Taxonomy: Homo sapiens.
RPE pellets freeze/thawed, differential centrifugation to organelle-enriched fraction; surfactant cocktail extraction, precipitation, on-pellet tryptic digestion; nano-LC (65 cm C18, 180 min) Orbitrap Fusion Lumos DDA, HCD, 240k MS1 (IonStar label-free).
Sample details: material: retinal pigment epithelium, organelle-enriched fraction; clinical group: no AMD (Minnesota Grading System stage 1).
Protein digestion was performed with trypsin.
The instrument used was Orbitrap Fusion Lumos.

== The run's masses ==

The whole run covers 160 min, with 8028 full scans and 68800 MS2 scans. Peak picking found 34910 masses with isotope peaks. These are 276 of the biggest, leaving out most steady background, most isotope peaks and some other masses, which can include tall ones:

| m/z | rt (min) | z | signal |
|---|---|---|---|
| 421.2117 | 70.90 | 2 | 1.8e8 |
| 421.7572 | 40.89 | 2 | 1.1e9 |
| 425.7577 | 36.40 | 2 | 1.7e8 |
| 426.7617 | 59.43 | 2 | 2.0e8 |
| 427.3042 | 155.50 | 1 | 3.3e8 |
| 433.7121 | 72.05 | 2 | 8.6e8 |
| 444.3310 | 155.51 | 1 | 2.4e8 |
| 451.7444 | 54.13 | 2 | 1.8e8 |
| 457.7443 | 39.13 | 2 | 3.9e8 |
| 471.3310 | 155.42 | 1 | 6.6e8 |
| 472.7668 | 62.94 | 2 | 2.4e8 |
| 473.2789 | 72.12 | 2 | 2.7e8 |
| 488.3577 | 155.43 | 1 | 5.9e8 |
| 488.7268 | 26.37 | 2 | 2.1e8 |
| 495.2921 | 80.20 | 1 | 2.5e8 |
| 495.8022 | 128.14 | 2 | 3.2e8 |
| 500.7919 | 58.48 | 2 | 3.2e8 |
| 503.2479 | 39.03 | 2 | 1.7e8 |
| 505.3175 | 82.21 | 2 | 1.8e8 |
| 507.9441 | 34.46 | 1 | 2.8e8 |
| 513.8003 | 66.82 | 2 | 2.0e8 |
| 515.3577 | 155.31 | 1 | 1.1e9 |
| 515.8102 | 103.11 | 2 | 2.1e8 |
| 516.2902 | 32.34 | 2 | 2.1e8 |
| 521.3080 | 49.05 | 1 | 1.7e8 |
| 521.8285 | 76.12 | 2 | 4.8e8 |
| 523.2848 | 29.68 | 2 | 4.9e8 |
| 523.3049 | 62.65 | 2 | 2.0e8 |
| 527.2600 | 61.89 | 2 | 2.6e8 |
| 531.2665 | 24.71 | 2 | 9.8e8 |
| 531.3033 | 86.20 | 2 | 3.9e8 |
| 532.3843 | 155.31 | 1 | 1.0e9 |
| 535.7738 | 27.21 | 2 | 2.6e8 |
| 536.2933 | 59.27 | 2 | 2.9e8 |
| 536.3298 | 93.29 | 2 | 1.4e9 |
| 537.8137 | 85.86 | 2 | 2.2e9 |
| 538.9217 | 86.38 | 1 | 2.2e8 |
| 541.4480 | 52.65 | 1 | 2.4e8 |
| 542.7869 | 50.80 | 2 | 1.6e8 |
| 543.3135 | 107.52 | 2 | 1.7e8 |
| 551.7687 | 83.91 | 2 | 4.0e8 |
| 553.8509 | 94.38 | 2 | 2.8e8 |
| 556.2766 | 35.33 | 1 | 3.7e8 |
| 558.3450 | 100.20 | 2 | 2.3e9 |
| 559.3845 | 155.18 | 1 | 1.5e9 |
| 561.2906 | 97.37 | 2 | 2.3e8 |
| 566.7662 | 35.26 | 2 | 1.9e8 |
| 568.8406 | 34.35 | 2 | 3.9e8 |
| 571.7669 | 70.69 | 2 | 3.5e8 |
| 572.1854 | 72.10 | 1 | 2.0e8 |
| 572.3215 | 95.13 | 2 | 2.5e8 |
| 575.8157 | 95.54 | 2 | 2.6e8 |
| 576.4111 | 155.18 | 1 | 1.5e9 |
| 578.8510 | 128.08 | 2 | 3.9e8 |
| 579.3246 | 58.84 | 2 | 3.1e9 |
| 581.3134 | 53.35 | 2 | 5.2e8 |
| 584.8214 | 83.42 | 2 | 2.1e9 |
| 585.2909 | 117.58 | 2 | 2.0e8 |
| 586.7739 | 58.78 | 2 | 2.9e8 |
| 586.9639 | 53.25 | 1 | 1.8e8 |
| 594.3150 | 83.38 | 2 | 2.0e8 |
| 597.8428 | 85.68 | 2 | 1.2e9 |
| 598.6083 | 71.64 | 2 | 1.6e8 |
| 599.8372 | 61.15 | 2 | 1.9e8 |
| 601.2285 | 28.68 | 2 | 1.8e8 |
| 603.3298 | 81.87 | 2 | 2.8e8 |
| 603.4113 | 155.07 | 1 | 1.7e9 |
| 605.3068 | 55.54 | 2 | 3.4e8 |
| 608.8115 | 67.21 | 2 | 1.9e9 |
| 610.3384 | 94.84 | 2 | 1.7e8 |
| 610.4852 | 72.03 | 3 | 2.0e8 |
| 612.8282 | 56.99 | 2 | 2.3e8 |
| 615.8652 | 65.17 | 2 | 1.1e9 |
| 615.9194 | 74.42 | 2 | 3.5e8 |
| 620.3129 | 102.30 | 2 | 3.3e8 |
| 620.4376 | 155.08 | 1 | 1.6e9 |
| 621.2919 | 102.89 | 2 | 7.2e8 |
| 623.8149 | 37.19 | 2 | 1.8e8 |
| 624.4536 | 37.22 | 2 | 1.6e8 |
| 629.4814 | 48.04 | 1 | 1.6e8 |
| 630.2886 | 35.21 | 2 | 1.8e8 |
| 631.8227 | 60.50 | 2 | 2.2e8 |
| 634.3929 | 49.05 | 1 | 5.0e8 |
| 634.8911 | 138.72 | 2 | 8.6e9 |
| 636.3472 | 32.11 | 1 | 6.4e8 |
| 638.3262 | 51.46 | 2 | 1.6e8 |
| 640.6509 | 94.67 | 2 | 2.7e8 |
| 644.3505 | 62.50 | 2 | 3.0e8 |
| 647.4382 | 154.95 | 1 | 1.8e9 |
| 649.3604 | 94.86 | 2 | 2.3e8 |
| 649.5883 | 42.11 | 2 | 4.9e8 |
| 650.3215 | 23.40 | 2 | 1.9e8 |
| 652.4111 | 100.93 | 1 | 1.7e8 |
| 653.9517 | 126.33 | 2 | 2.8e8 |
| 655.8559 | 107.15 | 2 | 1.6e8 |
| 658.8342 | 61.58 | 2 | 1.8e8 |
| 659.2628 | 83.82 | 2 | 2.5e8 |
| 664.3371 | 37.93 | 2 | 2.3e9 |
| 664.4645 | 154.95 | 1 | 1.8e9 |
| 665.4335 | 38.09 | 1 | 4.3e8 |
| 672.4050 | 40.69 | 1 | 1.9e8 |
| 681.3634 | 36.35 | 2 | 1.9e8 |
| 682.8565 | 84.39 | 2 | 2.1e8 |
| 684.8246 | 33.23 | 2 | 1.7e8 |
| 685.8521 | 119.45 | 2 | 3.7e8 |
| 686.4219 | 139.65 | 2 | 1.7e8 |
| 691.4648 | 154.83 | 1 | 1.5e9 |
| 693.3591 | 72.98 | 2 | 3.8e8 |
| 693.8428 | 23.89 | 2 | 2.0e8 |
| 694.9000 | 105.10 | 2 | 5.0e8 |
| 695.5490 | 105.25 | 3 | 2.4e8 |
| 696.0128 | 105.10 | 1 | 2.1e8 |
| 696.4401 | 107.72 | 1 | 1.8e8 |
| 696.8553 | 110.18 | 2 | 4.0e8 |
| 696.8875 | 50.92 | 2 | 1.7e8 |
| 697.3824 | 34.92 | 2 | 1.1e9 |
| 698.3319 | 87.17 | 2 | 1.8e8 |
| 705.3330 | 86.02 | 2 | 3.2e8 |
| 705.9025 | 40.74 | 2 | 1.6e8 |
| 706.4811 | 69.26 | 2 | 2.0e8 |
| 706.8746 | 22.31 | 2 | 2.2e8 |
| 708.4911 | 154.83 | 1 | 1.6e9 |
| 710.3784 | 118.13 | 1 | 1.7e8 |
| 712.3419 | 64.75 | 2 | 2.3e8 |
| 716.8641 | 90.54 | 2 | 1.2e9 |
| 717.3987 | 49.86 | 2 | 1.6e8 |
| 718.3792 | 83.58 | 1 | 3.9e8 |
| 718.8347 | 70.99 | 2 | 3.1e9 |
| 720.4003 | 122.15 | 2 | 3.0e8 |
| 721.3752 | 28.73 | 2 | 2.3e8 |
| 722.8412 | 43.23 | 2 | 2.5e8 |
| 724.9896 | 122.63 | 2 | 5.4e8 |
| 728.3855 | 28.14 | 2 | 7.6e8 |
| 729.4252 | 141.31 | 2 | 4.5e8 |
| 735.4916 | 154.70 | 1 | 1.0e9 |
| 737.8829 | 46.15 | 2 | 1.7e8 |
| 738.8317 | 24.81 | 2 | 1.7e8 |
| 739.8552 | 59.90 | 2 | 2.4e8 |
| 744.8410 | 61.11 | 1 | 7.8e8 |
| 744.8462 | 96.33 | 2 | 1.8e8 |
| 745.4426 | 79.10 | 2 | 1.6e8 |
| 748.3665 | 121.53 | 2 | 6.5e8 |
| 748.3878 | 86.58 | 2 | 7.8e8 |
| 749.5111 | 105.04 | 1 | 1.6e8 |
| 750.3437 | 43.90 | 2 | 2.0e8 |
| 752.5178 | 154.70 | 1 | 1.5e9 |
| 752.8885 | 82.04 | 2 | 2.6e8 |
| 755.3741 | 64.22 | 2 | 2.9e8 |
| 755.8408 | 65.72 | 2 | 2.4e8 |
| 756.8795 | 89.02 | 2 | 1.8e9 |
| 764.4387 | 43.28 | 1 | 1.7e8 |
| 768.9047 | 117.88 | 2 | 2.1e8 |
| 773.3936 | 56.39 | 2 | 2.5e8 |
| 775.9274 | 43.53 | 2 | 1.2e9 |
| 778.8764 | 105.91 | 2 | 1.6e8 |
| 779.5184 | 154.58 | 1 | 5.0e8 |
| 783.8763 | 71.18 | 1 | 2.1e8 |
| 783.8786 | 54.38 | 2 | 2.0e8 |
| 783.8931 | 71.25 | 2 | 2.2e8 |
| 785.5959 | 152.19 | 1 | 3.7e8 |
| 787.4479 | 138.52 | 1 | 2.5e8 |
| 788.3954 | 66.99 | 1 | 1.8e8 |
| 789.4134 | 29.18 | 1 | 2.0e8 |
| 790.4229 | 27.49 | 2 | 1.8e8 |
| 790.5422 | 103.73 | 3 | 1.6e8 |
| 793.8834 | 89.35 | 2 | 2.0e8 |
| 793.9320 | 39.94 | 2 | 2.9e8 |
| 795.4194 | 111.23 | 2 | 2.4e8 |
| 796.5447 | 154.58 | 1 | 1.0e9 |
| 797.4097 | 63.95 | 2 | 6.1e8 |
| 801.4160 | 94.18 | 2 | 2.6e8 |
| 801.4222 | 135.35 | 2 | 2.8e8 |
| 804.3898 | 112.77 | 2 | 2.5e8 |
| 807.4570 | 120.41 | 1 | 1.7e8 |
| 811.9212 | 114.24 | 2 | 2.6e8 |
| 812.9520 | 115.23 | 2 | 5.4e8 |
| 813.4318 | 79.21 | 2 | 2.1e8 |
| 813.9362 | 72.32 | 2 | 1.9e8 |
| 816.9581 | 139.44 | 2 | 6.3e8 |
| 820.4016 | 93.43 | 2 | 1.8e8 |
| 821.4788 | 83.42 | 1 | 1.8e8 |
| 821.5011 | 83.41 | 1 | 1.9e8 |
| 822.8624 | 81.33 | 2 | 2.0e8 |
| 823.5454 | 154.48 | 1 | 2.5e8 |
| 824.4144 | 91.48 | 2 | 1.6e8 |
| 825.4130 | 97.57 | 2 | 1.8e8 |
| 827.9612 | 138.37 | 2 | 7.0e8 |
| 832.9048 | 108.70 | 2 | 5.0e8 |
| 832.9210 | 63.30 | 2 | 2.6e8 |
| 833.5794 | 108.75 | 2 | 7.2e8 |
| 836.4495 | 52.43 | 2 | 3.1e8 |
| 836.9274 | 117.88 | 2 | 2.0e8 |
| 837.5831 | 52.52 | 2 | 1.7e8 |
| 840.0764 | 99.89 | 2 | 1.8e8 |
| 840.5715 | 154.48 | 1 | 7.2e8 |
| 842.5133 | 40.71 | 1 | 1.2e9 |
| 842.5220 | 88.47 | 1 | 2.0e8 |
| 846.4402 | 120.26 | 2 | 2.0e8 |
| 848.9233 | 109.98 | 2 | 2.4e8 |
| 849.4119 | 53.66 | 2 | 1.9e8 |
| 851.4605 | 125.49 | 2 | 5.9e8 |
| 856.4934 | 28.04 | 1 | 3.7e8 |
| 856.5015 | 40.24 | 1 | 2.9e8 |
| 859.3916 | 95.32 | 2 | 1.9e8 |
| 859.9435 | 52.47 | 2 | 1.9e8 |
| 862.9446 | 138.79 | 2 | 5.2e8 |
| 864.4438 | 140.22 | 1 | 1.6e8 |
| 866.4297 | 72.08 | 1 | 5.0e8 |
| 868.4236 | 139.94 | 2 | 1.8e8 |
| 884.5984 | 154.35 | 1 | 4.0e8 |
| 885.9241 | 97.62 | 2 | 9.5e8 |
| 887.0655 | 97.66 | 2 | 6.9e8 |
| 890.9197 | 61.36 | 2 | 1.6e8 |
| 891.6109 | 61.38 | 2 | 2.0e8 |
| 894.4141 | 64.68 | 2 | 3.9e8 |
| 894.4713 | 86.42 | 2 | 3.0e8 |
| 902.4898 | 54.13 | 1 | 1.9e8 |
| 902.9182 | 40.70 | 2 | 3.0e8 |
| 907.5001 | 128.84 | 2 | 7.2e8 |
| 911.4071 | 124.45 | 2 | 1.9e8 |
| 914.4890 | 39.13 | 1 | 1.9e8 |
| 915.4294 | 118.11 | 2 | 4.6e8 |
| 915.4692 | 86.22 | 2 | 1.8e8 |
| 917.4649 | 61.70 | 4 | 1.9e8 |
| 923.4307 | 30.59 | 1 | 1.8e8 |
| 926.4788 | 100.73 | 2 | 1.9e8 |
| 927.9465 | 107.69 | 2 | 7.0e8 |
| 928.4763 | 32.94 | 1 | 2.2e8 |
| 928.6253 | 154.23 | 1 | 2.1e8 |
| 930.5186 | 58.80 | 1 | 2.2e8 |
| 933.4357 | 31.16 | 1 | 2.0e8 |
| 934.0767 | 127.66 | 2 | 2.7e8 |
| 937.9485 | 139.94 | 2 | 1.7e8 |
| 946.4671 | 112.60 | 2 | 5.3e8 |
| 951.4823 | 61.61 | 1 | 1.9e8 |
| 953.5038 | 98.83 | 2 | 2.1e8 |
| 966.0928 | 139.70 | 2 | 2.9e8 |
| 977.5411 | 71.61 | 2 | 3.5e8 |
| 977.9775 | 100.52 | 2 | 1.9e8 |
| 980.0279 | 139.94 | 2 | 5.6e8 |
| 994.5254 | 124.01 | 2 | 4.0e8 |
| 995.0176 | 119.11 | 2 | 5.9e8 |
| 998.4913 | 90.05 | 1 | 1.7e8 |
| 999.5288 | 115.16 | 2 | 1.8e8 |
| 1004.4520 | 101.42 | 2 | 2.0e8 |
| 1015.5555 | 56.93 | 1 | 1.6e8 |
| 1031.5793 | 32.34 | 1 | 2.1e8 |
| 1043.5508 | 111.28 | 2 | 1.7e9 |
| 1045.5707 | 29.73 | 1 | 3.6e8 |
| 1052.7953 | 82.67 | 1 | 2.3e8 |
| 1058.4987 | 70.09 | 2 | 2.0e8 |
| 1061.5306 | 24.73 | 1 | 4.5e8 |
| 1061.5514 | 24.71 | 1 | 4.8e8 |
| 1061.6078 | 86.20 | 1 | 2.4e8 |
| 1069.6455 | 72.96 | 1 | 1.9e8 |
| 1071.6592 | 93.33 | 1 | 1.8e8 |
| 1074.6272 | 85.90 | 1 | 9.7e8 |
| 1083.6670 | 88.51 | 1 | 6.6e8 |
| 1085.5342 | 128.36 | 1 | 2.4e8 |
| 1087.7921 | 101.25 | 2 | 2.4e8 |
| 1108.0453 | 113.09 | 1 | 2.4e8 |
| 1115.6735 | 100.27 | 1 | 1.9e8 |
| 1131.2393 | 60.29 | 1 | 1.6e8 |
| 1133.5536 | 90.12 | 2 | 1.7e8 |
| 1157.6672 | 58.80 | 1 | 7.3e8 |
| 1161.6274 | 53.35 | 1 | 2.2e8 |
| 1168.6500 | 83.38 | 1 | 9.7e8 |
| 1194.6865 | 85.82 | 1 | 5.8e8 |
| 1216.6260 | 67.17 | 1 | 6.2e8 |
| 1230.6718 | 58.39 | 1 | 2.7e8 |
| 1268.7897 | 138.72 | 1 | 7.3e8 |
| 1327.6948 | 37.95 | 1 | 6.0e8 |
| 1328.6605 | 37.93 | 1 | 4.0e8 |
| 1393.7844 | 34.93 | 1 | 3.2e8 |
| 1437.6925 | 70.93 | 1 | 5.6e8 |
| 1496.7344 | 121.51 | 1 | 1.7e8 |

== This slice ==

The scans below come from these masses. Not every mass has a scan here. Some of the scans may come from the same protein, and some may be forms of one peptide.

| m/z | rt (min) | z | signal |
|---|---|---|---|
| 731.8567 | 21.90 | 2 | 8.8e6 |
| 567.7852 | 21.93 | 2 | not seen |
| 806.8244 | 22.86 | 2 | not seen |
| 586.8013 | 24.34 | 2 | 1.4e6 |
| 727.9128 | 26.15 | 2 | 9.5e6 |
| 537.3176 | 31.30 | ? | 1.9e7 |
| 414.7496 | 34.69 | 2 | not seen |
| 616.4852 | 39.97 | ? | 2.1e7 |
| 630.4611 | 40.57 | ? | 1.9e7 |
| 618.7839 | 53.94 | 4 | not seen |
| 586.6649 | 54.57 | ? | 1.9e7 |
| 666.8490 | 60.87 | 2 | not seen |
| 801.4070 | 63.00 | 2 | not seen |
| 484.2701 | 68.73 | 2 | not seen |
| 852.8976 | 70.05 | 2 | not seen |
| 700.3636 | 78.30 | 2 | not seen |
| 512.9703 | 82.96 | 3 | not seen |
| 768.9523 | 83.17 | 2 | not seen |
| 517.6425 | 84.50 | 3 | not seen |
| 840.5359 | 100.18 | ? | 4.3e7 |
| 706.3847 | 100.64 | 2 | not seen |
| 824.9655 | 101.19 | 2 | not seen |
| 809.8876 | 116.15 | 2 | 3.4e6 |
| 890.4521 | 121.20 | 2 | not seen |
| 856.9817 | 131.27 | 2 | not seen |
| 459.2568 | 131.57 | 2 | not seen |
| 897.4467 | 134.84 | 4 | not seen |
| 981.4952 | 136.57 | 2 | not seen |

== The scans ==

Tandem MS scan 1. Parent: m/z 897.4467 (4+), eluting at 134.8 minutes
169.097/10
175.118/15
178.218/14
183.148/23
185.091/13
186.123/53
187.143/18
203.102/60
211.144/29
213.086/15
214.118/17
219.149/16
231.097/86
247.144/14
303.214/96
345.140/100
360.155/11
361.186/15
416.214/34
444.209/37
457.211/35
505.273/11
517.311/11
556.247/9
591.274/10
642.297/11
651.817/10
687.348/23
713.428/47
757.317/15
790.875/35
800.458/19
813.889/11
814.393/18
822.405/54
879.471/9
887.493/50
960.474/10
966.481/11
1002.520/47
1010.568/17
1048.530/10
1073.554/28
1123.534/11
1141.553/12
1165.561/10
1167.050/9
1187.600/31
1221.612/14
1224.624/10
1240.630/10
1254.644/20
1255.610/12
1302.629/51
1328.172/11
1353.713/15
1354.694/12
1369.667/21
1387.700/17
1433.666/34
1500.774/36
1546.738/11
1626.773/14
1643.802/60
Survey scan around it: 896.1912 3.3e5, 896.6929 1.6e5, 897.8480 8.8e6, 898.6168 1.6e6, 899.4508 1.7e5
Leading candidate: TENVFVDEPLIHATTYIPLMDNADSSPVVDKR
Match confidence: 99%
Peak labels:
  175.118 y1
  183.148 internal PL-CO
  185.091 internal SP
  186.123 internal NV-CO
  203.102 a2
  211.144 internal PL
  213.086 b2-H2O
  214.118 internal NV
  219.149 internal VF-CO
  231.097 b2
  247.144 internal VF
  303.214 y2
  345.140 b3
  360.155 internal LMD
  361.186 internal NVF
  416.214 a4
  444.209 b4
  457.211 internal PLMD
  517.311 y4
  591.274 b5
  651.817 y12++
  713.428 y6
  800.458 y7
  813.889 y15-NH3++
  814.393 y15-NH3++ isotope
  822.405 y15++
  887.493 y8
  960.474 y17++
  966.481 y26+++
  1002.520 y9
  1048.530 y28+++
  1073.554 y10
  1165.561 y21++
  1187.600 y11
  1302.629 y12
  1433.666 y13
  1546.738 y14
  1626.773 y15-NH3
  1643.802 y15

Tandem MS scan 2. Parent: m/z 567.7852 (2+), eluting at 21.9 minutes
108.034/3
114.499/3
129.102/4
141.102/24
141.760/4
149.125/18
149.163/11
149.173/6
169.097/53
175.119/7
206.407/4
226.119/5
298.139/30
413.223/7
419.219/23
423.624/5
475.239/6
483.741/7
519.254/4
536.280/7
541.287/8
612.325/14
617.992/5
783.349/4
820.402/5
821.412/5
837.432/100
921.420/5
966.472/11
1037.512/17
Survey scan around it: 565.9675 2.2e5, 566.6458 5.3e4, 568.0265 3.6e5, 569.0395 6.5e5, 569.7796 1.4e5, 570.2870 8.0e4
Leading candidate: PAEPQAQHTR
Match confidence: 99%
Peak labels:
  141.102 a2
  169.097 b2
  175.119 y1
  226.119 internal PQ
  298.139 b3
  413.223 y3
  419.219 y7++
  483.741 y8++
  519.254 y9++
  541.287 y4
  612.325 y5
  820.402 y7-NH3
  821.412 y7-NH3 isotope
  837.432 y7
  966.472 y8
  1037.512 y9

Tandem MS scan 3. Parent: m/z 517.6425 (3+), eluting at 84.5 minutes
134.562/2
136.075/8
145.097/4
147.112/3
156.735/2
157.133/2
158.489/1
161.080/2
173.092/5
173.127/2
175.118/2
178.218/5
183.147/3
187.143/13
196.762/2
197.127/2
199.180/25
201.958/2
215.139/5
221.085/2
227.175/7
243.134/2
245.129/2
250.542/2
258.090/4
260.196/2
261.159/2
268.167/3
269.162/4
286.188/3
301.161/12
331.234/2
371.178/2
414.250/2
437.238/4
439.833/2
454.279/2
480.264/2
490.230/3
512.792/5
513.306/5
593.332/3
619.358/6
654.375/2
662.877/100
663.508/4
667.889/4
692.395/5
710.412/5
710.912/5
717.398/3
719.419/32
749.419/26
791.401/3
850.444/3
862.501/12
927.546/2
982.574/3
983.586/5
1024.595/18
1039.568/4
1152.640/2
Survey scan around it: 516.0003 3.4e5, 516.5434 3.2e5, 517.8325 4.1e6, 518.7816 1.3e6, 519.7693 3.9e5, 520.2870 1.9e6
Leading candidate: ILSGRPPLGFLNPR[Methyl]
Match confidence: 75%
Peak labels:
  199.180 a2
  227.175 b2
  261.159 internal FL
  268.167 internal PLG
  269.162 y2-NH3
  286.188 y2
  301.161 internal SGR
  512.792 y9++
  513.306 y4
  619.358 y11++
  654.375 y12-NH3++
  662.877 y12++
  710.412 y13-H2O++
  710.912 y13-NH3++
  717.398 y6
  719.419 y13++
  927.546 y8
  1024.595 y9

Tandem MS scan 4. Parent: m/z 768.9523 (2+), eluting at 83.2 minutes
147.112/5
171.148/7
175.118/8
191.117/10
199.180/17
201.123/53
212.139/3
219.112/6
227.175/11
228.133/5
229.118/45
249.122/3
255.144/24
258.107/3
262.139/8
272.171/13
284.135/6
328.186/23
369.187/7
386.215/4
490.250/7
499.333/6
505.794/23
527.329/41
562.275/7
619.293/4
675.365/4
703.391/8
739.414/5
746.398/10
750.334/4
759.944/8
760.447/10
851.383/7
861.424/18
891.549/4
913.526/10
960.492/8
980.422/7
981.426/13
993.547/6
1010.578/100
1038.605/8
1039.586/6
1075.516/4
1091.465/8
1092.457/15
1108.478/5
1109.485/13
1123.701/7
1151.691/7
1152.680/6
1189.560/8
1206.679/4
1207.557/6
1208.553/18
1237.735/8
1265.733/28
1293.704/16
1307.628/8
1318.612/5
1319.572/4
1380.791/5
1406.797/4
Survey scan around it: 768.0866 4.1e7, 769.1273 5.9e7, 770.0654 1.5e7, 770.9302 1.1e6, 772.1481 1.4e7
Leading candidate: ILSGRPPLGFLNPR
Match confidence: 99%
Peak labels:
  175.118 y1
  199.180 a2
  201.123 internal LS
  227.175 b2
  228.133 internal LN
  255.144 y2-NH3
  272.171 y2
  369.187 y3-NH3
  386.215 y3
  499.333 a5
  505.794 y9++
  527.329 b5
  703.391 y6
  759.944 parent-H2O++
  760.447 parent-NH3++
  891.549 b9
  913.526 y8
  993.547 y9-NH3
  1010.578 y9
  1038.605 b10
  1123.701 a11
  1151.691 b11
  1206.679 y11-NH3
  1237.735 a12
  1265.733 b12
  1293.704 y12-NH3
  1406.797 y13-NH3

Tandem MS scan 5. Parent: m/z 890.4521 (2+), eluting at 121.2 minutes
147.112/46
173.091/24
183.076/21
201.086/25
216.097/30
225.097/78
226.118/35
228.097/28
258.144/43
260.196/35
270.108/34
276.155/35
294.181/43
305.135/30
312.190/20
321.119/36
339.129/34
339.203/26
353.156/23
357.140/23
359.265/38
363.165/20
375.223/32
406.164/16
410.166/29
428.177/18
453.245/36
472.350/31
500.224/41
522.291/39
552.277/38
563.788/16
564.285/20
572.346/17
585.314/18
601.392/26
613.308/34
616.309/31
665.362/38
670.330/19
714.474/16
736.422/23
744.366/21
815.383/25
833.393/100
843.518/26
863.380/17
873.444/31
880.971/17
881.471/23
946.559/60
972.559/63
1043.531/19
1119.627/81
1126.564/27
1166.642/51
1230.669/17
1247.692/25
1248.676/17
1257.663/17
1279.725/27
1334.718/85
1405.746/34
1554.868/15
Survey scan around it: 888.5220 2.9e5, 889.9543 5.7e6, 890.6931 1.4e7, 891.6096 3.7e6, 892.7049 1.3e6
Leading candidate: EASSASQFEELEIVLK
Match confidence: 99%
Peak labels:
  147.112 y1
  173.091 a2
  183.076 b2-H2O
  201.086 b2
  260.196 y2
  270.108 b3-H2O
  357.140 b4-H2O
  359.265 y3
  363.165 internal SQF
  428.177 b5-H2O
  472.350 y4
  601.392 y5
  714.474 y6
  843.518 y7
  972.559 y8
  1119.627 y9
  1230.669 y10-NH3
  1247.692 y10
  1334.718 y11
  1405.746 y12

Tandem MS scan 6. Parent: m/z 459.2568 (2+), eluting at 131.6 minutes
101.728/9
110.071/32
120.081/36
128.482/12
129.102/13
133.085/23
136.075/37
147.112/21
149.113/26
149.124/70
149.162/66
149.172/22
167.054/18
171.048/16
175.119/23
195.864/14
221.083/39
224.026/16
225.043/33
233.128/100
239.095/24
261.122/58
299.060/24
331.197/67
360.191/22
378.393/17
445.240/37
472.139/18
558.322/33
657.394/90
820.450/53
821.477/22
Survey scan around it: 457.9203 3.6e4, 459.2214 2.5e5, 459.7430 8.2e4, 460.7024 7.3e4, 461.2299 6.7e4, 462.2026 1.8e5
Leading candidate: PYVLNPSK
Match confidence: 99%
Peak labels:
  129.102 y1-H2O
  136.075 imm(Y)
  147.112 y1
  233.128 a2
  261.122 b2
  331.197 y3
  360.191 b3
  445.240 y4
  558.322 y5
  657.394 y6
  820.450 y7

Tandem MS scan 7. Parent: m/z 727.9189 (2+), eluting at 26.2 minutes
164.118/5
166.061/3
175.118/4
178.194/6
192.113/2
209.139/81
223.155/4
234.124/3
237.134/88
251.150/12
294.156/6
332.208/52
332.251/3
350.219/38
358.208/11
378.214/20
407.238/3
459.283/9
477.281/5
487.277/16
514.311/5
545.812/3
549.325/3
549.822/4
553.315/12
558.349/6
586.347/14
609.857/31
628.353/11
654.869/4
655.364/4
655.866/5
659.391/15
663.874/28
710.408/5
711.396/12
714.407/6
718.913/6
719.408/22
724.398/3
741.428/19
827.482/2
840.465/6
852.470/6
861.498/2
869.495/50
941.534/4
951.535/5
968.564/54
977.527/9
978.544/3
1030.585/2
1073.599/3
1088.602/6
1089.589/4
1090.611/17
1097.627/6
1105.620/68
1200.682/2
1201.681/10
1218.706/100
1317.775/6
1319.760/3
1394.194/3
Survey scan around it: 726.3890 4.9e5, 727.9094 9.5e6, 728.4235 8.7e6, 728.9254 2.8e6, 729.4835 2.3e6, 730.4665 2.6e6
Leading candidate: HVLHVQLNRPNK
Match confidence: 99%
Peak labels:
  209.139 a2
  223.155 internal LH-CO
  237.134 b2
  251.150 internal LH
  332.208 b3-H2O
  350.219 b3
  358.208 y3
  459.283 a4
  487.277 b4
  514.311 y4
  549.325 b9++
  553.315 y9++
  558.349 a5
  586.347 b5
  609.857 y10++
  628.353 y5
  654.869 b11++
  659.391 y11++
  714.407 b6
  718.913 parent-H2O++
  719.408 parent-NH3++
  827.482 b7
  852.470 y7-NH3
  869.495 y7
  941.534 b8
  951.535 y8-NH3
  968.564 y8
  1088.602 y9-NH3
  1097.627 b9
  1105.620 y9
  1201.681 y10-NH3
  1218.706 y10
  1317.775 y11

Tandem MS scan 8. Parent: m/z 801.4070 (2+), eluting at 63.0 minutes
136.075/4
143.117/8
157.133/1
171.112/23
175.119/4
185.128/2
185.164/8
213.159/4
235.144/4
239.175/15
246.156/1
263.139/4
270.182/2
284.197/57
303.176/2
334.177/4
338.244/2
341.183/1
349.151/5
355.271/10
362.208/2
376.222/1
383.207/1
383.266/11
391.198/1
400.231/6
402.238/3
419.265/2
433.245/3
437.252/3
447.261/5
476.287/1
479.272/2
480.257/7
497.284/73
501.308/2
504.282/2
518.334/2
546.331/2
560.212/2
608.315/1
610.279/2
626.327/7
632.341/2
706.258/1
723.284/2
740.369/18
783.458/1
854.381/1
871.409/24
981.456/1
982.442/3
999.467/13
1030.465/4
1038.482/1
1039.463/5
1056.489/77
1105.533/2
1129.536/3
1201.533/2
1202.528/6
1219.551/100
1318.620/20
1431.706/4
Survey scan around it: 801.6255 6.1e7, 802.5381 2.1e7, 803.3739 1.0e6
Leading candidate: VALVYGQMNEPPGAR
Match confidence: 99%
Peak labels:
  136.075 imm(Y)
  143.117 a2
  157.133 internal AL-CO
  171.112 b2
  175.119 y1
  185.128 internal AL
  185.164 internal LV-CO
  213.159 internal LV
  235.144 internal VY-CO
  246.156 y2
  263.139 internal VY
  284.197 b3
  303.176 y3
  349.151 internal YGQ
  355.271 a4
  376.222 internal LVY
  383.207 y4-NH3
  383.266 b4
  400.231 y4
  433.245 internal LVYG
  447.261 internal ALVY
  480.257 y5-NH3
  497.284 y5
  518.334 a5
  546.331 b5
  608.315 y6-H2O
  610.279 y11++
  626.327 y6
  740.369 y7
  854.381 y8-NH3
  871.409 y8
  981.456 y9-H2O
  982.442 y9-NH3
  999.467 y9
  1038.482 y10-H2O
  1039.463 y10-NH3
  1056.489 y10
  1105.533 b10
  1201.533 y11-H2O
  1202.528 y11-NH3
  1219.551 y11
  1318.620 y12
  1431.706 y13

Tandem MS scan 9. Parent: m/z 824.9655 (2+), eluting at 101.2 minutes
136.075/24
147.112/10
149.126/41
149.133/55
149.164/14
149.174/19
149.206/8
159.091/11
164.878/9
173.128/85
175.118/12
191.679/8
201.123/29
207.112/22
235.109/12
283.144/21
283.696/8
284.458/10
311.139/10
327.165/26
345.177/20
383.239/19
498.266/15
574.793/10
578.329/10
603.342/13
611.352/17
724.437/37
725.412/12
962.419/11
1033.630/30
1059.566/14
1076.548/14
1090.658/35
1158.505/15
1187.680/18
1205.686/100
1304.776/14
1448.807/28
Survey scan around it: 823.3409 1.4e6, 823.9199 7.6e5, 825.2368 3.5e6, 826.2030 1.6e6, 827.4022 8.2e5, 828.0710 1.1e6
Leading candidate: TVSGVN[Deamidated]GPLVILDHVK
Match confidence: 99%
Peak labels:
  147.112 y1
  173.128 a2
  201.123 b2
  327.165 b4-H2O
  345.177 b4
  383.239 y3
  498.266 y4
  603.342 y11++
  611.352 y5
  724.437 y6
  1033.630 y9
  1090.658 y10
  1187.680 y11-H2O
  1205.686 y11
  1448.807 y14

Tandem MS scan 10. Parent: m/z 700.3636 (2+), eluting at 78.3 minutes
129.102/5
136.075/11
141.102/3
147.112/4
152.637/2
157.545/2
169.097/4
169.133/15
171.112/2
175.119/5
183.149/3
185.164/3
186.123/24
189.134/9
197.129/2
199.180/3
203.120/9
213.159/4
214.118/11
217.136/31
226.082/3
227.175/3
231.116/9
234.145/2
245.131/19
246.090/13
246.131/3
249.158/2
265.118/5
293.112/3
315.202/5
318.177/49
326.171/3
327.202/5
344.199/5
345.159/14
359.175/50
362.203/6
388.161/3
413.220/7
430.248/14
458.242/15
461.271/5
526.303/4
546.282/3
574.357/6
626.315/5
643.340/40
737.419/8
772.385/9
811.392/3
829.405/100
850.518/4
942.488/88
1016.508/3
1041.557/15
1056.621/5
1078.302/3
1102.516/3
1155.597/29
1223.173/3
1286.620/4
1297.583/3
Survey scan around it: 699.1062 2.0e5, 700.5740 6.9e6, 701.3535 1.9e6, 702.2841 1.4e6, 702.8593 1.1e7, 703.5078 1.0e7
Leading candidate: IMNVIGEPIDE[Methyl]R
Match confidence: 65%
Other contenders: IMNVIGEPIDER[Methyl] (prob. 25%)
Peak labels (top candidate):
  171.112 internal IG
  175.119 y1
  185.164 internal VI-CO
  186.123 internal NV-CO
  213.159 internal VI
  214.118 internal NV
  217.136 a2
  245.131 b2
  246.090 internal MN
  318.177 y2
  326.171 internal PID
  327.202 internal NVI
  345.159 internal MNV
  359.175 b3
  430.248 a4
  458.242 b4
  546.282 y4
  626.315 y5-NH3
  643.340 y5
  772.385 y6
  811.392 y7-H2O
  829.405 y7
  942.488 y8
  1041.557 y9
  1155.597 y10

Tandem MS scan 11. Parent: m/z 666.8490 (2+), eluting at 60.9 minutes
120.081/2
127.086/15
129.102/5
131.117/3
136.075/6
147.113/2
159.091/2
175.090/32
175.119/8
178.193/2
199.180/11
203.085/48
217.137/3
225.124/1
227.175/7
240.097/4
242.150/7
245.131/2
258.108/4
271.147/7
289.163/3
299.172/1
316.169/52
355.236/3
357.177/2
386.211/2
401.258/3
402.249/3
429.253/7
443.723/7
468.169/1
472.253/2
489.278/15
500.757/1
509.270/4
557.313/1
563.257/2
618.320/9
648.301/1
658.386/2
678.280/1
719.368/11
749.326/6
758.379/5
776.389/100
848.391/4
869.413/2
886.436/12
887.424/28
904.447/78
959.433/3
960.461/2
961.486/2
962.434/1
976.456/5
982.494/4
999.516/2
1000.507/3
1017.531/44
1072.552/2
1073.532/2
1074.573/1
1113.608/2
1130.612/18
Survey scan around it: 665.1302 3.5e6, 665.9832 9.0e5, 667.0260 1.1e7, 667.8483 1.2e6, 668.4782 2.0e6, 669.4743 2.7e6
Leading candidate: AMLLQGTESLNR
Match confidence: 99%
Peak labels:
  175.090 a2
  175.119 y1
  199.180 internal LL-CO
  203.085 b2
  217.137 internal ML-CO
  227.175 internal LL
  242.150 internal LQ
  245.131 internal ML
  289.163 y2
  299.172 internal LQG
  316.169 b3
  355.236 internal LLQ
  401.258 a4
  402.249 y3
  429.253 b4
  443.723 y8-H2O++
  472.253 y4-NH3
  489.278 y4
  500.757 y9-NH3++
  509.270 y9++
  557.313 b5
  618.320 y5
  719.368 y6
  758.379 y7-H2O
  776.389 y7
  886.436 y8-H2O
  887.424 y8-NH3
  904.447 y8
  999.516 y9-H2O
  1000.507 y9-NH3
  1017.531 y9
  1130.612 y10

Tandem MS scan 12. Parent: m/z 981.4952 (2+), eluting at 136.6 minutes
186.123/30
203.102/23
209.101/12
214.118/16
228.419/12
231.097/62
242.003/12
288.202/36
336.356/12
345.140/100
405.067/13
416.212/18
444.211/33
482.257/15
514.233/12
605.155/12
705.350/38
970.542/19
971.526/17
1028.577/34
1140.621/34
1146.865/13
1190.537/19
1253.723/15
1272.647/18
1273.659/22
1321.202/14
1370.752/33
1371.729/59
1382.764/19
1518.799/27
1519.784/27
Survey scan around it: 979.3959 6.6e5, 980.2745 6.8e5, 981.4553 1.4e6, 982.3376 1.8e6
Relative to scan 1, this peptide measures about 1624.78 Da lighter. The peaks in common include that scan's b2, b3 and b4.
Leading candidate: TENVFVDEPLIHATTYI
Match confidence: 90%
Peak labels:
  186.123 internal NV-CO
  203.102 a2
  214.118 internal NV
  231.097 b2
  345.140 b3
  416.212 a4
  444.211 b4
  705.350 y6
  1028.577 y9
  1272.647 y11
  1273.659 y11 isotope
  1371.729 y12
  1518.799 y13

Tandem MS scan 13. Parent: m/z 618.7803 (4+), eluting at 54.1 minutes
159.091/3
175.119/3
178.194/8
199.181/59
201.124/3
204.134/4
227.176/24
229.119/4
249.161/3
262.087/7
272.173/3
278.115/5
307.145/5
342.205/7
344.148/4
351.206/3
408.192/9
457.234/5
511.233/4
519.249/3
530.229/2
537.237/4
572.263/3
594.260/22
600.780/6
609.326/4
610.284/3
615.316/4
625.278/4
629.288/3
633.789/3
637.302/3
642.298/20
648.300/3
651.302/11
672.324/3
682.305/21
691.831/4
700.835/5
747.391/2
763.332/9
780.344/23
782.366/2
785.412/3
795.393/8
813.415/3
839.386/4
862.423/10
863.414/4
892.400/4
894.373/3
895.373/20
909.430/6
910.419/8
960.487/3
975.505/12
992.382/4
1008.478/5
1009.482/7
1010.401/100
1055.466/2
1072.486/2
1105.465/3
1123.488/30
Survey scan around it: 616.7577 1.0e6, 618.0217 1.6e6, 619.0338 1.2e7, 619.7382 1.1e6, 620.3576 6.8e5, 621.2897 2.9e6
Leading candidate: TLMFGSYLDDEKNWGLSFYAD
Match confidence: 55%
Peak labels:
  159.091 imm(W)
  600.780 y10++
  637.302 b6
  691.831 b12-H2O++
  700.835 b12++
  780.344 y13++
  782.366 b7-H2O
  909.430 y15-H2O++
  1055.466 y9-NH3
  1072.486 y9

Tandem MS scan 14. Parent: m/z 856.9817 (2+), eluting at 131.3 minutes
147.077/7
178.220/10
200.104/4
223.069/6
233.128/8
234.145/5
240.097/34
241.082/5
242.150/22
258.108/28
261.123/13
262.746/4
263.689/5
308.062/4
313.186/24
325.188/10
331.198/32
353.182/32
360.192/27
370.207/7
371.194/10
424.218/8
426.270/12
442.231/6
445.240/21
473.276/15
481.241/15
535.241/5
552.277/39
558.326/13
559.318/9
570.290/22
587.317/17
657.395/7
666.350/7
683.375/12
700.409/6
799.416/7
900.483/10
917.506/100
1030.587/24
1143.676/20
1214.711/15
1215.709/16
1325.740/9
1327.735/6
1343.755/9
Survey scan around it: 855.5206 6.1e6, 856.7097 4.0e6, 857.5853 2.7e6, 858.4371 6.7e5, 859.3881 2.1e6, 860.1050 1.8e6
Relative to scan 6, the neutral mass is about 795.45 Da heavier. The peaks in common include scan 6's y3, y4, y5 and y6.
Leading candidate: EQLQALIPYVLNPSK
Match confidence: 99%
Peak labels:
  200.104 internal QA
  233.128 internal PY-CO
  234.145 y2
  240.097 b2-H2O
  241.082 b2-NH3
  242.150 internal QL
  258.108 b2
  261.123 internal PY
  313.186 y3-H2O
  325.188 internal LNP
  331.198 y3
  353.182 b3-H2O
  360.192 internal PYV
  370.207 internal QLQ
  371.194 b3
  426.270 internal LQAL
  445.240 y4
  473.276 internal IPYV
  481.241 b4-H2O
  552.277 b5-H2O
  558.326 y5
  570.290 b5
  587.317 internal PYVLN
  657.395 y6
  666.350 b6-NH3
  683.375 b6
  900.483 y8-NH3
  917.506 y8
  1030.587 y9
  1143.676 y10
  1214.711 y11
  1215.709 y11 isotope
  1325.740 y12-NH3

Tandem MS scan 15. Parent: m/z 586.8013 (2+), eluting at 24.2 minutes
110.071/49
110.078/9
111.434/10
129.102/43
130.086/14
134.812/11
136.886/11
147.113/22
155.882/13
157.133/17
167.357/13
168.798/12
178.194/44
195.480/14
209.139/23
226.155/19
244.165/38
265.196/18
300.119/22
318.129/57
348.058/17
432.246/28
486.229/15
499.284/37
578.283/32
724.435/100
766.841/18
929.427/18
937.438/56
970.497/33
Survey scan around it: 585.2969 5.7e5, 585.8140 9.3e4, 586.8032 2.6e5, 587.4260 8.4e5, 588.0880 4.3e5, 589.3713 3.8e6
Leading candidate: TTDMPKPSAPK
Match confidence: 99%
Peak labels:
  129.102 y1-H2O
  130.086 y1-NH3
  147.113 y1
  226.155 y2-H2O
  244.165 y2
  300.119 b3-H2O
  318.129 b3
  499.284 y5
  578.283 parent-NH3++
  724.435 y7
  929.427 b9
  970.497 y9

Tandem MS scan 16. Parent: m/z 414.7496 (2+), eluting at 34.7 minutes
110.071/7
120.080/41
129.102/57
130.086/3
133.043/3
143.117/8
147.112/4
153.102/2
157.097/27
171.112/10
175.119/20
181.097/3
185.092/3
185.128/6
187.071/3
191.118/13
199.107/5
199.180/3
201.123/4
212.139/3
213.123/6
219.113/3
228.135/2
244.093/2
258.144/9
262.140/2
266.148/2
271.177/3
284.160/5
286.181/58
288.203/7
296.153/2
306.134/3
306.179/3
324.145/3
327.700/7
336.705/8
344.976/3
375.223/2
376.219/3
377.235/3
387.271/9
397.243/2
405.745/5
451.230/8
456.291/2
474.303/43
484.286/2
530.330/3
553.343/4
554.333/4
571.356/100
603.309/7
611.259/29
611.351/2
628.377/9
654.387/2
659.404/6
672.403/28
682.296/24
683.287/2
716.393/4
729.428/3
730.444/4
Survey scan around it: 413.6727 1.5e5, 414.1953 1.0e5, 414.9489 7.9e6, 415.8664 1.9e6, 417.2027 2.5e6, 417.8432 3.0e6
Leading candidate: GVTPSVIR
Match confidence: 99%
Peak labels:
  129.102 a2
  157.097 b2
  171.112 internal TP-CO
  175.119 y1
  181.097 internal TP-H2O
  185.092 internal PS
  199.107 internal TP
  201.123 internal VT
  258.144 b3
  266.148 internal PSV-H2O
  271.177 y2-NH3
  284.160 internal PSV
  286.181 y5++
  288.203 y2
  327.700 y6-H2O++
  336.705 y6++
  377.235 y7-H2O++
  387.271 y3
  397.243 internal PSVI
  405.745 parent-H2O++
  456.291 y4-H2O
  474.303 y4
  553.343 y5-H2O
  554.333 y5-NH3
  571.356 y5
  654.387 b7
  672.403 y6

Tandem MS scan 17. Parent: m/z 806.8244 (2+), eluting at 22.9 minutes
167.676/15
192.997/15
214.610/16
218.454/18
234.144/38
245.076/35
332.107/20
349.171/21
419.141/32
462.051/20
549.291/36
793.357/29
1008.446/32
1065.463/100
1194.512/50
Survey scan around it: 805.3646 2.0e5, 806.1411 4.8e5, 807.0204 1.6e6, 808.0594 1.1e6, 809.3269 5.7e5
Leading candidate: SSDEEGSQDESLDSK
Match confidence: 99%
Peak labels:
  234.144 y2
  245.076 internal DE
  332.107 internal SDE
  349.171 y3
  419.141 b4
  549.291 y5
  793.357 y7
  1008.446 y9
  1065.463 y10
  1194.512 y11

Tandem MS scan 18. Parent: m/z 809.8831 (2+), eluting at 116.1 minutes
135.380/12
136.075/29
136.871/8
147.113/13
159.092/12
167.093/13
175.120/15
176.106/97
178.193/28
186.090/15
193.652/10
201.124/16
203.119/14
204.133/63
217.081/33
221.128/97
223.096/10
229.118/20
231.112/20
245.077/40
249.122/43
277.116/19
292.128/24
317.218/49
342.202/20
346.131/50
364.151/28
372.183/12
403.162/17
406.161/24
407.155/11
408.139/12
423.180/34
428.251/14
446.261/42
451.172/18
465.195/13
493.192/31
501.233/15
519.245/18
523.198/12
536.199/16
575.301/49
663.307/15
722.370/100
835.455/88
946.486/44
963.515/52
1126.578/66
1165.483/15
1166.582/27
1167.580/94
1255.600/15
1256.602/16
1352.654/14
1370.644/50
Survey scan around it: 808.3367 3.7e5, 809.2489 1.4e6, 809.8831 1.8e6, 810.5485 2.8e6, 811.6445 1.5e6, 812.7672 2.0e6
Leading candidate: FTDEYQLFEELGK
Match confidence: 99%
Peak labels:
  136.075 imm(Y)
  147.113 y1
  204.133 y2
  217.081 internal TD
  221.128 a2
  231.112 b2-H2O
  245.077 internal DE
  249.122 b2
  277.116 internal FE
  292.128 internal YQ
  317.218 y3
  364.151 b3
  406.161 internal FEE
  408.139 internal DEY
  428.251 y4-H2O
  446.261 y4
  465.195 a4
  493.192 b4
  519.245 internal LFEE
  536.199 internal DEYQ
  575.301 y5
  722.370 y6
  835.455 y7
  946.486 y8-NH3
  963.515 y8
  1126.578 y9
  1370.644 y11

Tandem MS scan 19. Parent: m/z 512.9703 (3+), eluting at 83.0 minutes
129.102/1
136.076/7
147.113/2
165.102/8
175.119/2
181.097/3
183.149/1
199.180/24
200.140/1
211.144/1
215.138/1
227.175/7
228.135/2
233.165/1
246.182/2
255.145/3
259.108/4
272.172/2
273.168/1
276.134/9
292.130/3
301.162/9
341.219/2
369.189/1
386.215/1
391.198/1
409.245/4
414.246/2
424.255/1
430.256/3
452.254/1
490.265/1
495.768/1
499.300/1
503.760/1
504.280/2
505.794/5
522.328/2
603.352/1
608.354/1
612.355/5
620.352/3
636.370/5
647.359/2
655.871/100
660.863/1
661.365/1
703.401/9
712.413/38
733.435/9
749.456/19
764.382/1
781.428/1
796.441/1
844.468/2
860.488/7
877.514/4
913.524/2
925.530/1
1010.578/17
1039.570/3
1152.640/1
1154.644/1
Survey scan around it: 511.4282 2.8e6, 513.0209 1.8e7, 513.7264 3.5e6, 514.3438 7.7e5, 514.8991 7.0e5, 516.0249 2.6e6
Same neutral mass as scan 4, in a different charge state and at about the same time. Recurring here: scan 4's b2, y1, y2, y3, y8, y9 and y9++.
Leading candidate: ILSGRPPLGFLNPR
Match confidence: 99%
Peak labels:
  175.119 y1
  183.149 internal PL-CO
  199.180 a2
  200.140 internal LN-CO
  211.144 internal PL
  227.175 b2
  228.135 internal LN
  255.145 y2-NH3
  272.172 y2
  301.162 internal SGR
  369.189 y3-NH3
  386.215 y3
  414.246 internal LSGR
  499.300 y4
  505.794 y9++
  612.355 y11++
  647.359 y12-NH3++
  655.871 y12++
  712.413 y13++
  913.524 y8
  1010.578 y9

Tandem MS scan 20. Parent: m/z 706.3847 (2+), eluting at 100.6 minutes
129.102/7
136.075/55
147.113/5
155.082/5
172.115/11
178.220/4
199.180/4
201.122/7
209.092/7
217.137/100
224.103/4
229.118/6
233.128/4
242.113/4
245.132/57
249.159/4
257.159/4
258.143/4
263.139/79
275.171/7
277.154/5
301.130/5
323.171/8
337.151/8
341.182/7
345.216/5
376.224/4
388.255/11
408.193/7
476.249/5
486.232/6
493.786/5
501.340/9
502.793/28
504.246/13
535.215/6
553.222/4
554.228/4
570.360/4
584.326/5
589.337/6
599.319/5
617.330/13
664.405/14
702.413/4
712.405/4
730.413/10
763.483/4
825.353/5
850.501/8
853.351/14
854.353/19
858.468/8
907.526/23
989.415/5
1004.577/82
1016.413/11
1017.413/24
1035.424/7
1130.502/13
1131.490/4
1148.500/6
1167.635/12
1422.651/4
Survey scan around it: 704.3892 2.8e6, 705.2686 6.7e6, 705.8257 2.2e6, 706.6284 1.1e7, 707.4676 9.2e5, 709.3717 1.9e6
Leading candidate: MLYPGSVYLLQK
Match confidence: 99%
Peak labels:
  129.102 y1-H2O
  136.075 imm(Y)
  147.113 y1
  155.082 internal PG
  217.137 a2
  224.103 internal PGS-H2O
  242.113 internal PGS
  245.132 b2
  249.159 internal LY-CO
  257.159 y2-H2O
  258.143 y2-NH3
  263.139 internal VY
  275.171 y2
  277.154 internal LY
  341.182 internal PGSV
  376.224 internal VYL
  388.255 y3
  408.193 b3
  493.786 y9-H2O++
  501.340 y4
  502.793 y9++
  504.246 internal PGSVY
  584.326 y10++
  617.330 internal PGSVYL
  664.405 y5
  850.501 y7
  907.526 y8
  1004.577 y9
  1167.635 y10

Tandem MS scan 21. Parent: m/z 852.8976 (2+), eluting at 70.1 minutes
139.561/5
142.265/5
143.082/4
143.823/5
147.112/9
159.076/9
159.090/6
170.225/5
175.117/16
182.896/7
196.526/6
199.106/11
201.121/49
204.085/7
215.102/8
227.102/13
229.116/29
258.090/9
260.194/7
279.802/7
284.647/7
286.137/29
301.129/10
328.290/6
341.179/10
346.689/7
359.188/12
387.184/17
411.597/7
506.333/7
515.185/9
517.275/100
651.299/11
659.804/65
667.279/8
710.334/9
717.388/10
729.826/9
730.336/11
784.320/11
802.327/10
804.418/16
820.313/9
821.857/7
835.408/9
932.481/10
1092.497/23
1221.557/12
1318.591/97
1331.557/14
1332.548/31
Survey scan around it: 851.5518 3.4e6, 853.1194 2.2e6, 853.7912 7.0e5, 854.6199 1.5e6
Leading candidate: DLGTPEC[Carbamidomethyl]QSSLPC[Carbamidomethyl]LK
Match confidence: 99%
Peak labels:
  147.112 y1
  159.076 internal GT
  199.106 internal TP
  201.121 a2
  227.102 internal PE
  229.116 b2
  258.090 internal PC[Carbamidomethyl]
  260.194 y2
  286.137 b3
  359.188 a4
  387.184 b4
  515.185 internal PEC[Carbamidomethyl]Q
  517.275 y4
  651.299 y11-NH3++
  659.804 y11++
  710.334 y12++
  717.388 y6
  729.826 y13-H2O++
  804.418 y7
  932.481 y8
  1092.497 y9
  1221.557 y10
  1318.591 y11

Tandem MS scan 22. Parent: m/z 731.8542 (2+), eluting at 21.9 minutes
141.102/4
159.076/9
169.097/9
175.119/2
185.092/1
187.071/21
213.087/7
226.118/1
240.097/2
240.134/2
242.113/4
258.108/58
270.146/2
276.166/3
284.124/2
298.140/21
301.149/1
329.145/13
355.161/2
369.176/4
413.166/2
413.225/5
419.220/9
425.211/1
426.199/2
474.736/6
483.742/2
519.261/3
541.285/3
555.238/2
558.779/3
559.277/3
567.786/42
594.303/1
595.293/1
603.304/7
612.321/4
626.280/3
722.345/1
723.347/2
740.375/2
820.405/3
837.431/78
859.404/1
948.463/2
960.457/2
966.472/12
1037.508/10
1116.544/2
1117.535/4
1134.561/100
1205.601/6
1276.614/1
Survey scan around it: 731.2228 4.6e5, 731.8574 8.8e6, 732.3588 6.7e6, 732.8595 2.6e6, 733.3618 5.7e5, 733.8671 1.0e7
Against scan 2, the neutral mass is about 328.14 Da heavier. The peaks in common include that scan's y4, y5, y7, y7++, y8, y8++, y9 and y9++. Moved by the same mass: that scan's b3 to 626.280 (b7 here).
Leading candidate: DAAAPAEPQAQHTR
Match confidence: 99%
Peak labels:
  141.102 internal AP-CO
  159.076 a2
  169.097 internal AP
  175.119 y1
  187.071 b2
  226.118 internal PQ
  240.097 b3-H2O
  240.134 internal AAP
  258.108 b3
  276.166 y2
  298.140 internal PAE
  301.149 a4
  329.145 b4
  355.161 internal EPQ
  369.176 internal APAE
  413.225 y3
  419.220 y7++
  425.211 internal PQAQ
  426.199 b5
  474.736 y8-H2O++
  483.742 y8++
  519.261 y9++
  541.285 y4
  558.779 y10-H2O++
  559.277 y10-NH3++
  567.786 y10++
  595.293 y5-NH3
  603.304 y11++
  612.321 y5
  626.280 b7
  723.347 parent-NH3++
  740.375 y6
  820.405 y7-NH3
  837.431 y7
  948.463 y8-H2O
  966.472 y8
  1037.508 y9
  1116.544 y10-H2O
  1117.535 y10-NH3
  1134.561 y10
  1205.601 y11

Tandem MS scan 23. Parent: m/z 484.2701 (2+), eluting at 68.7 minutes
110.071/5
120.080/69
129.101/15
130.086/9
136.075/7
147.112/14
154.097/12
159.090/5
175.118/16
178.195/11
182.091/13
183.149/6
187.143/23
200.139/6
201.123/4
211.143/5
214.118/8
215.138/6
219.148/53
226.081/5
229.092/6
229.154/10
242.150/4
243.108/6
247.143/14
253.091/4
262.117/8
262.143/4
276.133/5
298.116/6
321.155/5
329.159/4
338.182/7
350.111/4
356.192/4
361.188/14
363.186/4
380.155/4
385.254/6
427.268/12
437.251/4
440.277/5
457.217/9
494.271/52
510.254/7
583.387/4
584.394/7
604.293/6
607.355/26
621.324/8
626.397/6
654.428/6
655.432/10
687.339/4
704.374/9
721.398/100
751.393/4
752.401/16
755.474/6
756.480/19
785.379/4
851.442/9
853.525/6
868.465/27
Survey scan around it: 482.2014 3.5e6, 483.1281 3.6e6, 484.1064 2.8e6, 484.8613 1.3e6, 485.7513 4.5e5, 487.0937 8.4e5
Leading candidate: VFNLGVYR
Match confidence: 99%
Peak labels:
  120.080 imm(F)
  136.075 imm(Y)
  175.118 y1
  219.148 a2
  247.143 b2
  262.117 internal FN
  321.155 y2-NH3
  338.182 y2
  361.188 b3
  437.251 y3
  494.271 y4
  607.355 y5
  704.374 y6-NH3
  721.398 y6
  851.442 y7-NH3
  868.465 y7

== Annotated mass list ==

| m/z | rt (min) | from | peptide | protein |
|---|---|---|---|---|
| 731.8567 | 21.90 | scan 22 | DAAAPAEPQAQHTR | WFS1 |
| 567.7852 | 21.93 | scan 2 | PAEPQAQHTR | WFS1 |
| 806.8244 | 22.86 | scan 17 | SSDEEGSQDESLDSK | SEL1L |
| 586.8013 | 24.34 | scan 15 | TTDMPKPSAPK | TEX2 |
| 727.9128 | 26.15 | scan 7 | HVLHVQLNRPNK | ECH1 |
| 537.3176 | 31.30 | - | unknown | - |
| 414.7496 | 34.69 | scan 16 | GVTPSVIR | TPP1 |
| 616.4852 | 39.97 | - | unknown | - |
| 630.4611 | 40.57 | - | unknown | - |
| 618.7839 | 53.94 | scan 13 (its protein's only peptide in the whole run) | TLMFGSYLDDEKNWGLSFYAD (uncertain) | ORM2, if the peptide is right (rests on one peptide) |
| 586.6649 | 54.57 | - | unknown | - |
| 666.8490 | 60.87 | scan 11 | AMLLQGTESLNR | VTI1B |
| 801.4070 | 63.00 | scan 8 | VALVYGQMNEPPGAR | ATP5F1B |
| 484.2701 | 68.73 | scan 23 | VFNLGVYR | PFKFB2 |
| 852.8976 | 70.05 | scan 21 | DLGTPEC[Carbamidomethyl]QSSLPC[Carbamidomethyl]LK | PLCE1 |
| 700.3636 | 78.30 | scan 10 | IMNVIGEPIDE[Methyl]R (site uncertain) | ATP5F1B |
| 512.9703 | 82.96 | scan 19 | ILSGRPPLGFLNPR | TPP1 |
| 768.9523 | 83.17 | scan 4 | ILSGRPPLGFLNPR | TPP1 |
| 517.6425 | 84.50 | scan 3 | ILSGRPPLGFLNPR[Methyl] (uncertain) | TPP1, if the peptide is right |
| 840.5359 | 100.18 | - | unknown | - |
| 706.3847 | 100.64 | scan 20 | MLYPGSVYLLQK | ABHD16A |
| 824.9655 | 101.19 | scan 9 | TVSGVN[Deamidated]GPLVILDHVK | ATP6V1B2 |
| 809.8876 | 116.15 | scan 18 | FTDEYQLFEELGK | CAMK2D |
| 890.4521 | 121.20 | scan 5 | EASSASQFEELEIVLK | KTN1 |
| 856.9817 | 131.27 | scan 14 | EQLQALIPYVLNPSK | ATL3 |
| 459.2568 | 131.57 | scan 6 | PYVLNPSK | ATL3 |
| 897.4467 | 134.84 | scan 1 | TENVFVDEPLIHATTYIPLMDNADSSPVVDKR | KTN1 |
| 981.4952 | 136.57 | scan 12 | TENVFVDEPLIHATTYI | KTN1 |

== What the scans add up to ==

- Scans 1, 5 and 12: 3 peptides of Kinectin (KTN1, Q86UP2). These scans cover residues 218-249 and 921-936 of its 1357 residues.
- Scans 2 and 22: 2 peptides of Wolframin (WFS1, O76024). These scans cover residues 56-69 of its 890 residues.
- Scans 4, 16 and 19: 2 peptides of Tripeptidyl-peptidase 1 (TPP1, O14773). These scans cover residues 199-206 and 493-506 of its 563 residues. Scan 3 may belong here too.
- Scans 6 and 14: 2 peptides of Atlastin-3 (ATL3, Q6DD88). These scans cover residues 291-305 of its 541 residues.
- Scans 8 and 10: 2 peptides of ATP synthase F(1) complex subunit beta, mitochondrial (ATP5F1B, P06576). These scans cover residues 144-155 and 265-279 of its 529 residues.